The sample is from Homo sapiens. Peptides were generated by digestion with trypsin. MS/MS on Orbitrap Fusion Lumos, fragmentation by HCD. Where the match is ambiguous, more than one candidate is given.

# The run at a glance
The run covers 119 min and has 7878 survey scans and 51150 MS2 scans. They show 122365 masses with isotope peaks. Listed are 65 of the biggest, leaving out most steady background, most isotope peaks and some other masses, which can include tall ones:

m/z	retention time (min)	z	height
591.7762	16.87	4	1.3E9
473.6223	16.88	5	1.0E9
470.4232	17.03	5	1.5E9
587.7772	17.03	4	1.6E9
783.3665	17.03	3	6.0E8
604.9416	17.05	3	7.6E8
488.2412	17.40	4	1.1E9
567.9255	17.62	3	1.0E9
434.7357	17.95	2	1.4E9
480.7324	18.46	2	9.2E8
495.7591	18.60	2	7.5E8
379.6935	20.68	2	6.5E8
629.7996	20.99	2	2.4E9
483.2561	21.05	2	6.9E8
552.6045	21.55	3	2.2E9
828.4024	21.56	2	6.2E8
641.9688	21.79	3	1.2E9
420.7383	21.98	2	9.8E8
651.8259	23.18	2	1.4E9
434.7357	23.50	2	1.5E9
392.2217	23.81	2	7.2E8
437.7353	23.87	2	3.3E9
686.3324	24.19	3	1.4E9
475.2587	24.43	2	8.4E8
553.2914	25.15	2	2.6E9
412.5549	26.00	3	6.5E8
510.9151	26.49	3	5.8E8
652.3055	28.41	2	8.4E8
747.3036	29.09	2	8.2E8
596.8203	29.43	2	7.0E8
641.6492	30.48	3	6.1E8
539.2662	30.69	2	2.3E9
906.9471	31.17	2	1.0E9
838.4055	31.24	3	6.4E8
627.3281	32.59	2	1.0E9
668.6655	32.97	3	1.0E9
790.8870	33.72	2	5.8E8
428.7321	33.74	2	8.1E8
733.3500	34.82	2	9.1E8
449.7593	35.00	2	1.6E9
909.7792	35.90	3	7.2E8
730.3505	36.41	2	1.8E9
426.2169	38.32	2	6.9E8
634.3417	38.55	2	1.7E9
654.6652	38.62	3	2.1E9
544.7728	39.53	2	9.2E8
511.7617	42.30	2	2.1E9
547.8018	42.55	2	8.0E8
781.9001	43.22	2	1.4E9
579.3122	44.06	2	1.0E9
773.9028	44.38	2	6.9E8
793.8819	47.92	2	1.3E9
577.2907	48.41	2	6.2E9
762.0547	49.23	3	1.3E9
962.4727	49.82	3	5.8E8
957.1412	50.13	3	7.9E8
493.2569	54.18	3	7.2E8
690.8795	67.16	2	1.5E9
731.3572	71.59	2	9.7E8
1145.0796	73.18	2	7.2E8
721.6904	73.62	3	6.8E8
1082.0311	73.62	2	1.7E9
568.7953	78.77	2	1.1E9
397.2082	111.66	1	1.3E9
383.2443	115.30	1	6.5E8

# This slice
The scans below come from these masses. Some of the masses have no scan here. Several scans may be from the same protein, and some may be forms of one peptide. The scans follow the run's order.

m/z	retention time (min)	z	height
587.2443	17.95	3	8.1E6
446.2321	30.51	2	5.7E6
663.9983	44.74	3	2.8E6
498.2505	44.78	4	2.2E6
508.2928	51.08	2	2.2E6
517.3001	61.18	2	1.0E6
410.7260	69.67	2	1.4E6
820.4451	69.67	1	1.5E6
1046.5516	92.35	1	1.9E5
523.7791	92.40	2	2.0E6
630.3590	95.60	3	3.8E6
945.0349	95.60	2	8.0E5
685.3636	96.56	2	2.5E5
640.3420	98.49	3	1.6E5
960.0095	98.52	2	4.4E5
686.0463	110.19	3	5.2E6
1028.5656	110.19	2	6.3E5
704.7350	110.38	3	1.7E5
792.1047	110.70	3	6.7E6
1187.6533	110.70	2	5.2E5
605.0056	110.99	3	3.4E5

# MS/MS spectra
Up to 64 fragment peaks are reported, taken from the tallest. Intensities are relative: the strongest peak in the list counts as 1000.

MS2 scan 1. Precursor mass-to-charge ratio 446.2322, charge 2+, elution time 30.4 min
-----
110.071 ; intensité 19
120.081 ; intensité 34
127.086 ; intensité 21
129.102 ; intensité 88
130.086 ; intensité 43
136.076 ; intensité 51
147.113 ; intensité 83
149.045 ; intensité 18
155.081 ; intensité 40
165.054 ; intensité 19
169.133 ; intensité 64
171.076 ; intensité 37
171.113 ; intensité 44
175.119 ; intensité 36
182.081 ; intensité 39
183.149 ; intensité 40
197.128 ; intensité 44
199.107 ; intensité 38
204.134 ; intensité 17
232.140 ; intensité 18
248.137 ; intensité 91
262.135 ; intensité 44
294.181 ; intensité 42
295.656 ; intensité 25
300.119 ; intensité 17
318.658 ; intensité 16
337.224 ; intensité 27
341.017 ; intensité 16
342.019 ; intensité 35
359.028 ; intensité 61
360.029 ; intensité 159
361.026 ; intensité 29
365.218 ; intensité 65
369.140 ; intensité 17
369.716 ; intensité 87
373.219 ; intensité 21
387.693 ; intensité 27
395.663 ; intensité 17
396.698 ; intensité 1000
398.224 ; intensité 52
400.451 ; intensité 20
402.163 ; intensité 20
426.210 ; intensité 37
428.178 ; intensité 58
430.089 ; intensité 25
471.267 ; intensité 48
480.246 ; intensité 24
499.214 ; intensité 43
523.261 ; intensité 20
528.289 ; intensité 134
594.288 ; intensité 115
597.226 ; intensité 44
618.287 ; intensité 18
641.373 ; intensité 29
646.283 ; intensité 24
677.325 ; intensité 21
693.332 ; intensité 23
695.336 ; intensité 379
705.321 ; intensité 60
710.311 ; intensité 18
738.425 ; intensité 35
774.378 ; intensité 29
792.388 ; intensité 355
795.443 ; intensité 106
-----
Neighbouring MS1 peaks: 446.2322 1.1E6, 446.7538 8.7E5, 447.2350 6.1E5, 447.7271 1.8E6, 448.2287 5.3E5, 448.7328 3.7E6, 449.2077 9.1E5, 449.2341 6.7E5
Ions assigned: 120.081 immonium F, 129.102 y1-H2O, 130.086 y1-NH3, 147.113 y1, 169.133 a2, 171.113 internal PT-CO, 197.128 b2, 199.107 internal PT, 294.181 y2, 365.218 y3, 387.693 y7-H2O^2, 396.698 y7^2, 402.163 internal TNDA, 428.178 internal PTND, 480.246 y4, 499.214 internal PTNDA, 594.288 y5, 646.283 internal PTNDAF, 677.325 y6-H2O, 695.336 y6, 774.378 y7-H2O, 792.388 y7
Suggested sequence: VPTNDAFK (0.99)

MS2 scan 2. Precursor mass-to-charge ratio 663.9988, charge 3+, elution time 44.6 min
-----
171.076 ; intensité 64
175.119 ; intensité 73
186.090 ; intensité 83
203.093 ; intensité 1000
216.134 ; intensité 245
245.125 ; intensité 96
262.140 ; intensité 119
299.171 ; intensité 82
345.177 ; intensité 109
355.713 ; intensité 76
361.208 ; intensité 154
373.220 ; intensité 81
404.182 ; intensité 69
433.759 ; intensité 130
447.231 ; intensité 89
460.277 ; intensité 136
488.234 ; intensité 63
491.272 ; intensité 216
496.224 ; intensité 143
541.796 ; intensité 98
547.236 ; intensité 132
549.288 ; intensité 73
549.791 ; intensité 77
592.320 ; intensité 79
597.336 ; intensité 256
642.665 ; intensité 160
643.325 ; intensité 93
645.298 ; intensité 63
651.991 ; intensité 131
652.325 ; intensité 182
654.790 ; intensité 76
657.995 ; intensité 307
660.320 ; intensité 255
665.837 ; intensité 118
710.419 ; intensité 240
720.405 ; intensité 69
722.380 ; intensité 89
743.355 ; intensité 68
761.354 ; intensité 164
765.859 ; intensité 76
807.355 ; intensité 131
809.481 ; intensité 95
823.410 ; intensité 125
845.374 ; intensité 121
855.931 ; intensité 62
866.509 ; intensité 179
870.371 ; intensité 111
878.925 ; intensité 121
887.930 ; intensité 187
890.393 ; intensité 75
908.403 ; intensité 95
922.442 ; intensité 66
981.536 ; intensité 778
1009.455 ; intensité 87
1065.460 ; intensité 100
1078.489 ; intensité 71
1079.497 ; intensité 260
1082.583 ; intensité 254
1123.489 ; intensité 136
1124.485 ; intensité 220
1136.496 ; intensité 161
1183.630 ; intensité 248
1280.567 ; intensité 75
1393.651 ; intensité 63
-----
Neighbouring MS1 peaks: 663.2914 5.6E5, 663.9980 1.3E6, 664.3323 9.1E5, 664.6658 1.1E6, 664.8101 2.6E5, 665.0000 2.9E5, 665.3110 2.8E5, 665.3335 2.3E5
Ions assigned: 216.134 b2, 262.140 y2, 299.171 y5^2, 345.177 b3, 355.713 y6^2, 361.208 y3, 404.182 b7^2, 433.759 y8^2, 460.277 y4, 491.272 y9^2, 496.224 b9-H2O^2, 541.796 y10^2, 547.236 b5, 592.320 y11^2, 597.336 y5, 642.665 prec-CH4SO^3, 657.995 prec-H2O^3, 660.320 b6, 665.837 y12^2, 710.419 y6, 722.380 y13^2, 743.355 b7-CH4SO, 765.859 b14^2, 807.355 b7, 809.481 y7, 823.410 y15^2, 855.931 y16-CH4SO^2, 866.509 y8, 878.925 y16-H2O^2, 887.930 y16^2, 890.393 b8-H2O, 908.403 b8, 922.442 b17^2, 981.536 y9, 1009.455 b9, 1082.583 y10, 1124.485 b10, 1183.630 y11, 1280.567 b12, 1393.651 b13
Suggested sequence: SKESDIM(ox)TTN(deam)GVIHVVDK (0.99)

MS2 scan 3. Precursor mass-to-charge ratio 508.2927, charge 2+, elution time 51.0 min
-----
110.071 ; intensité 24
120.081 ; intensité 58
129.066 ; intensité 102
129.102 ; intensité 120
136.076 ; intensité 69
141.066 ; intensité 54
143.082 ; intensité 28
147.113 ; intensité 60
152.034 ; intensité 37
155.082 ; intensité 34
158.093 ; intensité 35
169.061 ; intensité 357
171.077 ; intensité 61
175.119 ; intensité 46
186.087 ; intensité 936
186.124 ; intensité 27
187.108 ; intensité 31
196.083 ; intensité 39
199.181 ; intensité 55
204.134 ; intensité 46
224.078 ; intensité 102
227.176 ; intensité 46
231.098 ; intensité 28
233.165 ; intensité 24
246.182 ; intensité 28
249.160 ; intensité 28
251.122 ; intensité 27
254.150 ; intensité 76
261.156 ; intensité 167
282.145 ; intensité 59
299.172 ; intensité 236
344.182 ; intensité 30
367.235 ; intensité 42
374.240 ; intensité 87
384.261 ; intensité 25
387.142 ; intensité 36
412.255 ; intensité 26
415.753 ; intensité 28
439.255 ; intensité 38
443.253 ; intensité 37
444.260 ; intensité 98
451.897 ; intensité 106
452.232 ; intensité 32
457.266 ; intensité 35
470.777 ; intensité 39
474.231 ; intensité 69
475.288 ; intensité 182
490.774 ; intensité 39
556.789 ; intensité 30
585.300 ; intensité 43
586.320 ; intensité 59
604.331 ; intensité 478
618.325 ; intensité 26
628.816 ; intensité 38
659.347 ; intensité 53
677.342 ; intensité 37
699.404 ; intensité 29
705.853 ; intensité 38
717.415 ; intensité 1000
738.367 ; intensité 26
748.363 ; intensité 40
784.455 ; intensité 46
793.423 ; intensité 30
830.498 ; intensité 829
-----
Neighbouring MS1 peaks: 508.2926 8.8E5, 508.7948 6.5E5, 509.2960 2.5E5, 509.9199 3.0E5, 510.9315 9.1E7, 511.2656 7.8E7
Ions assigned: 129.102 y1-H2O, 147.113 y1, 158.093 a2, 169.061 b2-NH3, 186.087 b2, 186.124 y2-H2O, 187.108 y2-NH3, 199.181 internal IL-CO, 204.134 y2, 227.176 internal IL, 231.098 internal ET, 261.156 y3, 282.145 b3-NH3, 299.172 b3, 344.182 internal LET, 374.240 y4, 384.261 a4, 412.255 b4, 415.753 y8^2, 457.266 internal ILET, 470.777 y9-H2O^2, 475.288 y5, 586.320 y6-H2O, 604.331 y6, 699.404 y7-H2O, 717.415 y7, 830.498 y8
Suggested sequence: GQILETIGGK (0.99)

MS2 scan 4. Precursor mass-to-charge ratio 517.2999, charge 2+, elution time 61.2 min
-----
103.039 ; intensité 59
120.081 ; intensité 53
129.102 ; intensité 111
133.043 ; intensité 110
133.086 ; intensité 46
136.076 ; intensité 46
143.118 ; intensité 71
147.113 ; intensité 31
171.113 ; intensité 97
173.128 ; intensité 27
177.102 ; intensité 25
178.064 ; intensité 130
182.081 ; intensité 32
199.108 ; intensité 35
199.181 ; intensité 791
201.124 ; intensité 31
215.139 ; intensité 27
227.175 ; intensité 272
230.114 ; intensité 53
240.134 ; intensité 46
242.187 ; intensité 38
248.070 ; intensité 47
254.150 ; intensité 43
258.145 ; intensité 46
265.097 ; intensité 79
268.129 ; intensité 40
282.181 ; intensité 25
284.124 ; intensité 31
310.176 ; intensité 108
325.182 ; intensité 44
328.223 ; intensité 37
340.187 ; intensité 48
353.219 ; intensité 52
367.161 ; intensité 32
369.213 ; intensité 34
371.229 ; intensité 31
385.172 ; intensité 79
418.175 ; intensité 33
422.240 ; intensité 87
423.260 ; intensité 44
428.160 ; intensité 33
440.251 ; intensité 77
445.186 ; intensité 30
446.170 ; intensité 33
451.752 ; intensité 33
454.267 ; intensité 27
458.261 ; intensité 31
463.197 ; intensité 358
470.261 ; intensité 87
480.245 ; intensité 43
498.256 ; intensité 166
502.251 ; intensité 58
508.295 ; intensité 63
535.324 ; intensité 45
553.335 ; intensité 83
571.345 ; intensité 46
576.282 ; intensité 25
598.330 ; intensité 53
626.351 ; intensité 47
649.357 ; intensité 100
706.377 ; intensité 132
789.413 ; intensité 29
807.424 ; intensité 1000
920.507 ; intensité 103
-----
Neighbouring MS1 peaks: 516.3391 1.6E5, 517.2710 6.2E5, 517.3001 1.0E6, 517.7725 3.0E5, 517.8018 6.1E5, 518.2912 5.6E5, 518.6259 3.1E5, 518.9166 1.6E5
Ions assigned: 136.076 immonium Y, 182.081 y1, 199.181 a2, 215.139 internal IT, 227.175 b2, 242.187 internal IK, 284.124 internal GPE, 310.176 y2, 325.182 y5^2, 328.223 b3, 340.187 internal PEI, 353.219 internal EIK-H2O, 369.213 internal ITGP, 371.229 internal EIK, 385.172 internal TGPE, 423.260 y3, 451.752 y8-H2O^2, 508.295 prec-H2O^2, 649.357 y5, 706.377 y6, 789.413 y7-H2O, 807.424 y7, 920.507 y8
Suggested sequence: IITGPEIKY (0.99)

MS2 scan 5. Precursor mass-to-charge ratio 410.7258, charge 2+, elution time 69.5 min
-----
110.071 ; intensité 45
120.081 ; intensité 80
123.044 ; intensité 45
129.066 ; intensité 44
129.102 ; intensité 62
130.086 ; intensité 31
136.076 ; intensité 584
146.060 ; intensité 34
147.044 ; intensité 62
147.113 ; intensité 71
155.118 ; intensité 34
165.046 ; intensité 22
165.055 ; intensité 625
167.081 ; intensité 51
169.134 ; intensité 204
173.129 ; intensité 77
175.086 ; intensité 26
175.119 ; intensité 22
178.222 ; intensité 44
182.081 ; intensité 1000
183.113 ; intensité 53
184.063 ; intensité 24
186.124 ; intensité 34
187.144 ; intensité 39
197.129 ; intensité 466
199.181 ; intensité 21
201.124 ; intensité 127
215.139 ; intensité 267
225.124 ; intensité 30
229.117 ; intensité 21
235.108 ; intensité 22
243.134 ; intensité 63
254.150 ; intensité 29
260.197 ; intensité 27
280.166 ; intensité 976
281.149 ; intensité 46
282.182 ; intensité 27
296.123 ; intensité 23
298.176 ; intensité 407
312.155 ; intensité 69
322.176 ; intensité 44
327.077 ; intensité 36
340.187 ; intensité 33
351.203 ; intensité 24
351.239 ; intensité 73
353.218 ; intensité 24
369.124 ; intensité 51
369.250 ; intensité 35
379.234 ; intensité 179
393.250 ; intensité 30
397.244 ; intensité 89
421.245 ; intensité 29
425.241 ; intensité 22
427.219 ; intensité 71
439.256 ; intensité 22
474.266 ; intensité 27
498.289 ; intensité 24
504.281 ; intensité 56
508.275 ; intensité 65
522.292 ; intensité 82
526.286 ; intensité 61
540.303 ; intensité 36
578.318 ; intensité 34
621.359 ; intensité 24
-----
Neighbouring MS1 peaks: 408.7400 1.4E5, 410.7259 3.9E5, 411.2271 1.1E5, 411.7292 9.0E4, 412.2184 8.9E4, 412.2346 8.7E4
Ions assigned: 136.076 immonium Y, 182.081 y1, 215.139 a2, 225.124 b2-H2O, 243.134 b2, 280.166 internal PVT-H2O, 281.149 y2, 298.176 internal PVT, 322.176 b3-H2O, 340.187 b3, 397.244 internal PVTV, 421.245 b4-H2O, 439.256 b4, 522.292 b5-H2O, 540.303 b5, 578.318 y5, 621.359 b6-H2O
Suggested sequence: EIPVTVY (0.95)

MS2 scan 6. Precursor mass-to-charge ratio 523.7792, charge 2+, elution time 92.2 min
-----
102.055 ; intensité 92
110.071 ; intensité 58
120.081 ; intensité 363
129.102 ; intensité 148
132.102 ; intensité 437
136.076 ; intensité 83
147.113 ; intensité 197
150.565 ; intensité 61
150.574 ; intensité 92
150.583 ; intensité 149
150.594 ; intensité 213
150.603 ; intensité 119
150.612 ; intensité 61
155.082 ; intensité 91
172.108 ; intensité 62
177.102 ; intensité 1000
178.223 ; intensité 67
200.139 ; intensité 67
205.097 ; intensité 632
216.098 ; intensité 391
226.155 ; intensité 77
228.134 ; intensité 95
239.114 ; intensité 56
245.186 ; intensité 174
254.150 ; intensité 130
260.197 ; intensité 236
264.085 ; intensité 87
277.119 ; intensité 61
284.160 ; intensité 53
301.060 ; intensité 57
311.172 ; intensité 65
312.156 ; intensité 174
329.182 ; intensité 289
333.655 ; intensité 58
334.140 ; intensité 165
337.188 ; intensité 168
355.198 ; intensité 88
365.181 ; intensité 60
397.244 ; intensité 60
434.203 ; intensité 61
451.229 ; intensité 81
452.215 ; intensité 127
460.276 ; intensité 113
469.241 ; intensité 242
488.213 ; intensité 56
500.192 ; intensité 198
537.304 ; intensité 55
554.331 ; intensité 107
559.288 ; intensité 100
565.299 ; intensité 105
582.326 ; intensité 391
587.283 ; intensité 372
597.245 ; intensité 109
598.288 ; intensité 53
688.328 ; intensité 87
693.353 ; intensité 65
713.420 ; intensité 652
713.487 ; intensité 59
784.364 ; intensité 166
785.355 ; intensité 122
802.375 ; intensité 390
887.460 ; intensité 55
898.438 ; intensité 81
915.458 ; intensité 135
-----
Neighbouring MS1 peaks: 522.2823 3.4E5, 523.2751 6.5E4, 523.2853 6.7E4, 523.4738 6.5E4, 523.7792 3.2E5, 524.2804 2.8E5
Ions assigned: 102.055 immonium E, 120.081 immonium F, 132.102 y1, 155.082 internal PG, 177.102 a2, 200.139 internal NI-CO, 205.097 b2, 216.098 internal TN, 228.134 internal NI, 245.186 y2, 254.150 internal PGV, 277.119 internal FE, 311.172 internal TNI-H2O, 329.182 internal TNI, 334.140 b3, 355.198 internal PGVT, 460.276 y4, 469.241 internal PGVTN, 488.213 b5, 559.288 a6, 582.326 internal PGVTNI, 587.283 b6, 688.328 b7, 713.420 y7, 784.364 b8-H2O, 802.375 b8, 887.460 a9, 898.438 b9-NH3, 915.458 b9
Suggested sequence: GFEPGVTNIL (0.99)

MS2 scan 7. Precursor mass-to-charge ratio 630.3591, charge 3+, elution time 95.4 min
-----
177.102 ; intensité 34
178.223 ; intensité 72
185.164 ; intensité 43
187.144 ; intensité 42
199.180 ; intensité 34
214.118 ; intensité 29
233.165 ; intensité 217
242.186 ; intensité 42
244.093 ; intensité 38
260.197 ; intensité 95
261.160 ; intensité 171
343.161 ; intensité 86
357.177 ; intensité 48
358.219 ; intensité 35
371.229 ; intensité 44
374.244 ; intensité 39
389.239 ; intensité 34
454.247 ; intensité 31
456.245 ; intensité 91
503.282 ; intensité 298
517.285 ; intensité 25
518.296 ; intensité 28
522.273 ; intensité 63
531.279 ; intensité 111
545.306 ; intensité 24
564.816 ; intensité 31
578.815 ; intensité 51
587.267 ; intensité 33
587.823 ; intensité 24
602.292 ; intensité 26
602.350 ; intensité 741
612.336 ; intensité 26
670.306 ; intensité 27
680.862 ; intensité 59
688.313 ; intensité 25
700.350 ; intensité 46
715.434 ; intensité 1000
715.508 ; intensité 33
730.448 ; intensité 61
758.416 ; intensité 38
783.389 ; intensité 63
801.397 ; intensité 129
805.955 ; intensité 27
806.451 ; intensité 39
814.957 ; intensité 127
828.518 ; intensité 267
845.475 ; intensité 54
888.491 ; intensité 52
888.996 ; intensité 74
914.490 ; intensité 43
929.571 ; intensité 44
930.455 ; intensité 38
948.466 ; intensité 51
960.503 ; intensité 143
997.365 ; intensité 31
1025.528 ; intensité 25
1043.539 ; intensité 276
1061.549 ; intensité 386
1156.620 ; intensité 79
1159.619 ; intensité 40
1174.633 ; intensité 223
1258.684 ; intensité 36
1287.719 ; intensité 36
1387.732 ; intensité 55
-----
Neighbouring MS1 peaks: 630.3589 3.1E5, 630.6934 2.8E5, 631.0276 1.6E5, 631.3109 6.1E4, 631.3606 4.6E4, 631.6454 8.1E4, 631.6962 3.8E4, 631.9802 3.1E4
Ions assigned: 214.118 internal VN, 233.165 a2, 242.186 y2-H2O, 244.093 internal NE, 260.197 y2, 261.160 b2, 343.161 internal VNE, 357.177 internal NEL, 358.219 y6^2, 371.229 y3-H2O, 374.244 b3, 389.239 y3, 456.245 internal LVNE, 503.282 y4, 518.296 internal FLKE, 522.273 b9-H2O^2, 531.279 b9^2, 578.815 b10-H2O^2, 587.823 b10^2, 602.350 y5, 715.434 y6, 730.448 b6, 758.416 y13^2, 805.955 y14-H2O^2, 806.451 y14-H2O^2+i, 814.957 y14^2, 828.518 y7, 845.475 b7, 888.491 y15^2, 888.996 y15^2+i, 929.571 y8, 960.503 b8, 1043.539 b9-H2O, 1061.549 b9, 1156.620 b10-H2O, 1159.619 y10, 1174.633 b10, 1258.684 y11, 1287.719 b11, 1387.732 y12
Suggested sequence: IFLKEVN(deam)DTLLVNELK (0.99)

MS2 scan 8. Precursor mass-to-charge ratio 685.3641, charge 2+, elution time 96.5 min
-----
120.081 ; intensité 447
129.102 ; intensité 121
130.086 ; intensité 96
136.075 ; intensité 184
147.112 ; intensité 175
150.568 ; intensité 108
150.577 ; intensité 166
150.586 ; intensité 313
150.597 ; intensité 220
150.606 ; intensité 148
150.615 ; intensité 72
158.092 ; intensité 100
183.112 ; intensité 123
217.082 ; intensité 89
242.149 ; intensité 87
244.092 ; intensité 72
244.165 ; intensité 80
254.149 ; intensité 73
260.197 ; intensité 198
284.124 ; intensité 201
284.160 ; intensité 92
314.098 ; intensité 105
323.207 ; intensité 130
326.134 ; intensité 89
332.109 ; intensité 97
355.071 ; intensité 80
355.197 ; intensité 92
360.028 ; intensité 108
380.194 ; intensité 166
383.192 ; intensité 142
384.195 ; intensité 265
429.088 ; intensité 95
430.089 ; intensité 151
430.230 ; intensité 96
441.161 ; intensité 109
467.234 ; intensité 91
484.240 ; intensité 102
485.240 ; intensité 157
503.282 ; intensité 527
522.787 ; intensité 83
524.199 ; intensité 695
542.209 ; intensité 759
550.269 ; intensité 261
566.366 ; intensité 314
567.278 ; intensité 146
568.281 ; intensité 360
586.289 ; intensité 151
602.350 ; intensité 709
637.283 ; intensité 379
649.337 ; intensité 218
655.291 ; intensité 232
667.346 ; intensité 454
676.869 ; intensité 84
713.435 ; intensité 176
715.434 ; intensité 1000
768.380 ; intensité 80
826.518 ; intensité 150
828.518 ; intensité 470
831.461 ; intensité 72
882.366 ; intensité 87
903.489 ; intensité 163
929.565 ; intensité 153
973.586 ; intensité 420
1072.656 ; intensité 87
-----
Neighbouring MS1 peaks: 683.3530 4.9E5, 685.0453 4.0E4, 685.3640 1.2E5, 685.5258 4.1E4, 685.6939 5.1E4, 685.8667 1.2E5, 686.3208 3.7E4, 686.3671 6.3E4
Relative to scan 7, this peptide measures about 519.34 Da lighter. Shared peaks include that scan's y2, y4, y5, y6, y7 and y8. Moved by the same mass: scan 7's b7 to 326.134 (b3 here), b8 to 441.161 (b4 here), b9 to 542.209 (b5 here), b10 to 655.291 (b6 here), b11 to 768.380 (b7 here).
Ions assigned: 129.102 y1-H2O, 130.086 y1-NH3, 147.112 y1, 217.082 internal DT, 244.092 internal NE, 260.197 y2, 314.098 internal N(-nh3)DT, 326.134 b3, 441.161 b4, 503.282 y4, 524.199 b5-H2O, 542.209 b5, 602.350 y5, 637.283 b6-H2O, 655.291 b6, 715.434 y6, 768.380 b7, 828.518 y7, 929.565 y8
Suggested sequence: EVN(-nh3)DTLLVNELK (0.70); else none of these (0.30)

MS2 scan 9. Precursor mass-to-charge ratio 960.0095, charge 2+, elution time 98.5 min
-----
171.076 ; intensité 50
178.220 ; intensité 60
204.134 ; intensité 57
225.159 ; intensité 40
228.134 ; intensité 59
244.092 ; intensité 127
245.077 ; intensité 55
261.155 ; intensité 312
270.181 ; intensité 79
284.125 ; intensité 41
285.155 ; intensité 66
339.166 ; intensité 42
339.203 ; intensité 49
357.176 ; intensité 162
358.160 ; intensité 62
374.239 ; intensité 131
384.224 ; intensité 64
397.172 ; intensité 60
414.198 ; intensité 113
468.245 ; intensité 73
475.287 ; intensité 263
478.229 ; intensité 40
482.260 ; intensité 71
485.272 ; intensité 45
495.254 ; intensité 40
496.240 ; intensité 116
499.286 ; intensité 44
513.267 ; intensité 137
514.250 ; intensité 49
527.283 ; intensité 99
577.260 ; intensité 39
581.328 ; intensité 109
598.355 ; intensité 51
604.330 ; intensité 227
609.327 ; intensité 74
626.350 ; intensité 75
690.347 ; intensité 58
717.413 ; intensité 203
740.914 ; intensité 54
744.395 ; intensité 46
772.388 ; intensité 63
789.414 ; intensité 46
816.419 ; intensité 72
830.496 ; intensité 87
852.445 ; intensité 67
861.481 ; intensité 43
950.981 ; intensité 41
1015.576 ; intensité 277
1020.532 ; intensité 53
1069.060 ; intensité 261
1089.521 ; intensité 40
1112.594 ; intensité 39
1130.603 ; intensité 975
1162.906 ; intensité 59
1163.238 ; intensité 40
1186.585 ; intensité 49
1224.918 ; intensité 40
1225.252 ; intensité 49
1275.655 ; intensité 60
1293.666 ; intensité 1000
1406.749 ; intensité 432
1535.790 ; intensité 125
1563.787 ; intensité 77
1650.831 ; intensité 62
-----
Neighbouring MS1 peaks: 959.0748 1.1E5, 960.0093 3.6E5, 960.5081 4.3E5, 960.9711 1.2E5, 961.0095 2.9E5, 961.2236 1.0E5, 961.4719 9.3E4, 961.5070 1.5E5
Compared with scan 3, this peptide measures about 903.43 Da heavier. Recurring here: scan 3's y2, y3, y4, y5, y6, y7 and y8. Shifted by that mass: that scan's b2 to 1089.521 (b10 here).
Ions assigned: 204.134 y2, 228.134 internal LN, 244.092 internal NE, 261.155 y3, 270.181 b3, 285.155 internal GLN, 339.166 internal LNE-H2O, 357.176 internal LNE, 374.239 y4, 384.224 b4, 414.198 internal GLNE, 475.287 y5, 485.272 a5, 495.254 b5-H2O, 496.240 b5-NH3, 499.286 y10-H2O^2, 513.267 b5, 598.355 a6, 604.330 y6, 609.327 b6-NH3, 626.350 b6, 717.413 y7, 772.388 b7-NH3, 789.414 b7, 816.419 y15-H2O^2, 830.496 y8, 1015.576 y10, 1089.521 b10, 1112.594 y11-H2O, 1130.603 y11, 1275.655 y12-H2O, 1293.666 y12, 1406.749 y13, 1535.790 y14
Suggested sequence: VGLNELYN(deam)GQILETIGGK (0.99)

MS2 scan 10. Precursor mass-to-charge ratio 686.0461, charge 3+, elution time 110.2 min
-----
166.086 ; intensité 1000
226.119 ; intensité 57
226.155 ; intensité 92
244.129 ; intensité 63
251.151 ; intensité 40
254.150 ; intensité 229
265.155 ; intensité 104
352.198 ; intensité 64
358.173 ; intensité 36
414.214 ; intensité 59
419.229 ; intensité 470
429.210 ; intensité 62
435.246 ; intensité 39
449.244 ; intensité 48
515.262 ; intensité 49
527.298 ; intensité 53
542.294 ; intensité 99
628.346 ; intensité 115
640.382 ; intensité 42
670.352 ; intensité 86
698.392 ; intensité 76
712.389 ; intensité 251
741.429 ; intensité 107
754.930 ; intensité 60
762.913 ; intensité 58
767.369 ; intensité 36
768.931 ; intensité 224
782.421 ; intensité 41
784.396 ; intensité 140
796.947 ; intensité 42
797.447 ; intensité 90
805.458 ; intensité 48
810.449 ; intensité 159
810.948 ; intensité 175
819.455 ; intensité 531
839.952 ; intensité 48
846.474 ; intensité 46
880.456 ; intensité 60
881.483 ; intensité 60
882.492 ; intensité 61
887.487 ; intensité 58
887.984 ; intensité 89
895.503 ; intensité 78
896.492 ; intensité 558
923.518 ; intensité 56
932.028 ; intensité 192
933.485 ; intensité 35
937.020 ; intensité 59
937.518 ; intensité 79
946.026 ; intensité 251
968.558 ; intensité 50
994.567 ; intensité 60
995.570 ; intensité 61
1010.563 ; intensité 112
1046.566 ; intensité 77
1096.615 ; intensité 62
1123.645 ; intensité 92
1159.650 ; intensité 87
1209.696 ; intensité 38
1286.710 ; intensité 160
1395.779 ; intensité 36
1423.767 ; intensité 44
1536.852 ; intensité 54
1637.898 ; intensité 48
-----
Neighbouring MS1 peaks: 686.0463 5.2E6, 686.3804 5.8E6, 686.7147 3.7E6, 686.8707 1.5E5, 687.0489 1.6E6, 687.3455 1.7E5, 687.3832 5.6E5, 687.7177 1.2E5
Ions assigned: 166.086 y1, 226.119 b2-H2O, 244.129 b2, 251.151 internal HL, 254.150 internal PGV, 265.155 y2, 352.198 internal HLT, 358.173 b3, 414.214 internal LYH, 419.229 y4, 429.210 b4, 449.244 b8^2, 515.262 internal YHLT, 527.298 internal ILYH, 542.294 b5, 670.352 b6, 712.389 b12^2, 767.369 b7-NH3, 768.931 b13^2, 784.396 b7, 805.458 y14-H2O^2, 810.449 b14-H2O^2, 810.948 b14-NH3^2, 819.455 b14^2, 880.456 b8-NH3, 887.487 b16-H2O^2, 887.984 b16-NH3^2, 896.492 b16^2, 933.485 y8, 937.020 b17-H2O^2, 937.518 b17-NH3^2, 946.026 b17^2, 1010.563 b9, 1046.566 y9, 1123.645 b10, 1159.650 y10, 1286.710 b11, 1395.779 a12, 1423.767 b12, 1536.852 b13, 1637.898 b14
Suggested sequence: DKNALQNIILYHLTPGVF (0.99)

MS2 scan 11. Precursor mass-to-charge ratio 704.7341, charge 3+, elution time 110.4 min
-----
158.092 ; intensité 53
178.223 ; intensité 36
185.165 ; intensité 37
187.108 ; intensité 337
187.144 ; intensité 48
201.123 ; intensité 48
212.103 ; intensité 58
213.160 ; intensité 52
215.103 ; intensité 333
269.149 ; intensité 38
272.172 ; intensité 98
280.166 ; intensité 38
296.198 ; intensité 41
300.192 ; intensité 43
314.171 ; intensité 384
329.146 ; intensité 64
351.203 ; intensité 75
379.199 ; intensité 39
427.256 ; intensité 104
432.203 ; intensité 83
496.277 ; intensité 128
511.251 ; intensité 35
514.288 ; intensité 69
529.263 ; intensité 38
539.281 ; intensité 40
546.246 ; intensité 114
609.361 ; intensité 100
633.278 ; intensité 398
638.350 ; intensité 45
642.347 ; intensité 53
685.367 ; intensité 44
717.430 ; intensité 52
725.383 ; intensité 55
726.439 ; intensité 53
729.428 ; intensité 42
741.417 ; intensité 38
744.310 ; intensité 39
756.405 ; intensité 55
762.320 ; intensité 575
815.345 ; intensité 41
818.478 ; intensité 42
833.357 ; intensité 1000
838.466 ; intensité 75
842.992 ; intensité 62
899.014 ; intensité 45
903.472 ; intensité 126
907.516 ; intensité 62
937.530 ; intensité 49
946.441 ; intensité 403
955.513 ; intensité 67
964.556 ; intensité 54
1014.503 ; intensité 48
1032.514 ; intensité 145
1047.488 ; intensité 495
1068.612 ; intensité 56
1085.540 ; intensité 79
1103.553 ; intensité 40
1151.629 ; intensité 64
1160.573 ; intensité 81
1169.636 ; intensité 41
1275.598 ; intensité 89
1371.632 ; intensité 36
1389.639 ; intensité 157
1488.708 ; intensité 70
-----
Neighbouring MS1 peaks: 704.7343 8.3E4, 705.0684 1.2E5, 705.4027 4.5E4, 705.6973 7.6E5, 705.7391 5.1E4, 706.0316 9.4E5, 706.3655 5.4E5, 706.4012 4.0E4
Ions assigned: 158.092 a2, 187.108 y2-NH3, 300.192 y3-NH3, 717.430 y7, 729.428 y13^2, 818.478 y8, 842.992 y15^2, 907.516 y16^2, 1068.612 y10
Suggested sequence: NALQ(deam)NIILYHLTPGVFIGK (0.35); else NALQN(deam)IILYHLTPGVFIGK (0.10); else N(deam)ALQNIILYHLTPGVFIGK (0.05); else none of these (0.50)
Too few site-determining ions to place the modification firmly.

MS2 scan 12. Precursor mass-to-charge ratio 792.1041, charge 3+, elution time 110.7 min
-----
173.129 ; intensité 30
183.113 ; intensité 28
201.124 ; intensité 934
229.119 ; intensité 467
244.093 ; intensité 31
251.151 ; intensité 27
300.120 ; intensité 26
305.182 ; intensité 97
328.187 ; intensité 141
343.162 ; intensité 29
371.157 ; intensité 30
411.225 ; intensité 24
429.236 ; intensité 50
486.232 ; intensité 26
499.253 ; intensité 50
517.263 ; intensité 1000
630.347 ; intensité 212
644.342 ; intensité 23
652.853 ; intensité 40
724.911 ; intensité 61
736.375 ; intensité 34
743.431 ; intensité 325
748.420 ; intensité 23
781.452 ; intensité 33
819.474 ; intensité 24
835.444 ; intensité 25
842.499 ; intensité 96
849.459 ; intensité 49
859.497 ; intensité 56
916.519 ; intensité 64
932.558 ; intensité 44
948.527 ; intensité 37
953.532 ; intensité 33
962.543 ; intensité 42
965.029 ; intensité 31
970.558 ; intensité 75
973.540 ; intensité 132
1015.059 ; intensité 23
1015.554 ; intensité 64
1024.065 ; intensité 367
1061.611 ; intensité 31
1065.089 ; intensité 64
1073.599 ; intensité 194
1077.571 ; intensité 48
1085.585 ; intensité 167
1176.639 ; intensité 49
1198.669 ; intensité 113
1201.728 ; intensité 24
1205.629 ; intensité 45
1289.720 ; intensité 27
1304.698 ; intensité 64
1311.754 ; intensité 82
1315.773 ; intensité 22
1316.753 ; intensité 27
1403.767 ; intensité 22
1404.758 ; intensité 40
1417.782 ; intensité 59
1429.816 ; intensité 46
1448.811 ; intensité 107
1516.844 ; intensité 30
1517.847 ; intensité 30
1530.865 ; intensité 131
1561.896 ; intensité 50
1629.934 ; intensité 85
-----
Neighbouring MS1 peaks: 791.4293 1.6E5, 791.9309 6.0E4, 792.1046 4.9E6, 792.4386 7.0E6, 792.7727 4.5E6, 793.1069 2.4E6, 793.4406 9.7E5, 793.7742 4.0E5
Ions assigned: 201.124 a2, 229.119 b2, 244.093 internal DQ, 251.151 internal IH, 300.120 internal PDS, 305.182 y3, 328.187 b3, 343.162 internal DQV, 371.157 internal PDSA, 411.225 b4-H2O, 429.236 b4, 499.253 y5-H2O, 517.263 y5, 630.347 y6, 724.911 y13^2, 743.431 y7, 781.452 y14^2, 842.499 y8, 859.497 y16^2, 916.519 y17^2, 953.532 y9-NH3, 965.029 y18-NH3^2, 970.558 y9, 973.540 y18^2, 1015.059 y19-H2O^2, 1015.554 y19-NH3^2, 1024.065 y19^2, 1065.089 y20-NH3^2, 1073.599 y20^2, 1085.585 y10, 1176.639 b11, 1198.669 y11, 1289.720 b12, 1311.754 y12, 1404.758 b13, 1448.811 y13, 1561.896 y14
Suggested sequence: DIVTNNGVIHLIDQVLIPDSAK (0.99)

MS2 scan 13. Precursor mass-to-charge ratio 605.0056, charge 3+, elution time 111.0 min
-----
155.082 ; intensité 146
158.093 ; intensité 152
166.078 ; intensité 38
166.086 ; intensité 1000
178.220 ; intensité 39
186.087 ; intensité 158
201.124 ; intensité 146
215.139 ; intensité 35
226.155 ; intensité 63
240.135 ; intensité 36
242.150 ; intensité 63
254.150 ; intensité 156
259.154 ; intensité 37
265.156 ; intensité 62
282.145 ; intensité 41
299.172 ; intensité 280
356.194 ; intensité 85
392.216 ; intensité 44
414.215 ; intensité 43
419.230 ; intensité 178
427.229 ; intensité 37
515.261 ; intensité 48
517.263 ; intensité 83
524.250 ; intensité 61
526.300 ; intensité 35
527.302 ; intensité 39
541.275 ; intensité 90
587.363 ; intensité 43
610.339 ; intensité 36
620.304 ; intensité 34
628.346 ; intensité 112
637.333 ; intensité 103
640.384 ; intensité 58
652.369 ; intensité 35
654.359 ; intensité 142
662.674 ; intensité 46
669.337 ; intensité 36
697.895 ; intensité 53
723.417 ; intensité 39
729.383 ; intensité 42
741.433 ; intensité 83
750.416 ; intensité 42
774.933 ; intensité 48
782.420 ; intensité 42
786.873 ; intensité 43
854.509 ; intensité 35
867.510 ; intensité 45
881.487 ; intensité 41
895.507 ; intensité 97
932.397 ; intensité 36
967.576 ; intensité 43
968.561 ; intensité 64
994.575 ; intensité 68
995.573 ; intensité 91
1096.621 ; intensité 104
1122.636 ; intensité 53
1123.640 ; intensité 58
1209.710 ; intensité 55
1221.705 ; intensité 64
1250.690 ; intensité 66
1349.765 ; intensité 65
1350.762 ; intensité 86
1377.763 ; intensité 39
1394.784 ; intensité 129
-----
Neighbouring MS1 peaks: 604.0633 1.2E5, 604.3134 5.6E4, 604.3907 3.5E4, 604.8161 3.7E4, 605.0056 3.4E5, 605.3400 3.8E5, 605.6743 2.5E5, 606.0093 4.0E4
Compared with scan 10, this peptide measures about 243.12 Da lighter. Shared peaks include scan 10's y1, y2 and y4. Shifted by that mass: scan 10's b4 to 186.087 (b2 here), b5 to 299.172 (b3 here), b6 to 427.229 (b4 here), b7 to 541.275 (b5 here), b14 to 1394.784 (b12 here).
Ions assigned: 155.082 internal PG, 158.093 a2, 166.086 y1, 186.087 b2, 215.139 internal LT, 242.150 internal LQ, 254.150 internal PGV, 265.156 y2, 282.145 b3-NH3, 299.172 b3, 356.194 internal LQN, 414.215 internal LYH, 419.230 y4, 427.229 b4, 515.261 internal YHLT, 524.250 b5-NH3, 527.302 internal ILYH, 541.275 b5, 637.333 b6-NH3, 654.359 b6, 697.895 b12^2, 750.416 b7-NH3, 774.933 b14^2, 1377.763 b12-NH3, 1394.784 b12
Suggested sequence: NALQNIILYHLTPGVF (0.99)

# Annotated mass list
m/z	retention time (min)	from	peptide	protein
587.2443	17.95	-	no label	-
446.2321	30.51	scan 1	VPTNDAFK	POSTN
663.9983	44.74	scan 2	SKESDIM(ox)TTN(deam)GVIHVVDK	POSTN
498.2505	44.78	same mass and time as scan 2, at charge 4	SKESDIM(ox)TTN(deam)GVIHVVDK	POSTN
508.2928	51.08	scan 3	GQILETIGGK	POSTN
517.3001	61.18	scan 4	IITGPEIKY	POSTN
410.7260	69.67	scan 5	EIPVTVY	POSTN
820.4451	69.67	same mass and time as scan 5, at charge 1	EIPVTVY	POSTN
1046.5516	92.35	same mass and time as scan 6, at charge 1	GFEPGVTNIL	POSTN
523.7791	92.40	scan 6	GFEPGVTNIL	POSTN
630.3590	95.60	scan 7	IFLKEVN(deam)DTLLVNELK	POSTN
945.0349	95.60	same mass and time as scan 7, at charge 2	IFLKEVN(deam)DTLLVNELK	POSTN
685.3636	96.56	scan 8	EVN(-nh3)DTLLVNELK (uncertain)	POSTN, if the peptide is right
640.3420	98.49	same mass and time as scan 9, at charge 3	VGLNELYN(deam)GQILETIGGK	POSTN
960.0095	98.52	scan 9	VGLNELYN(deam)GQILETIGGK	POSTN
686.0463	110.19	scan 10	DKNALQNIILYHLTPGVF	POSTN
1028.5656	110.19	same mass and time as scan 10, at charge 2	DKNALQNIILYHLTPGVF	POSTN
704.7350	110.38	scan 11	NALQ(deam)NIILYHLTPGVFIGK (only a guess)	POSTN, if the peptide is right
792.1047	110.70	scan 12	DIVTNNGVIHLIDQVLIPDSAK	POSTN
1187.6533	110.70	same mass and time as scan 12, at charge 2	DIVTNNGVIHLIDQVLIPDSAK	POSTN
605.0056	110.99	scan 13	NALQNIILYHLTPGVF	POSTN

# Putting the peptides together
- Scans 1, 2, 3, 4, 5, 6, 7, 9, 10, 12 and 13: 11 peptides of Periostin (POSTN, Q15063). These scans cover residues 350-371, 438-455, 535-542, 555-572, 576-585, 593-626, 663-669 and 754-762 of its 836 residues. Scans 8 and 11 may belong here too.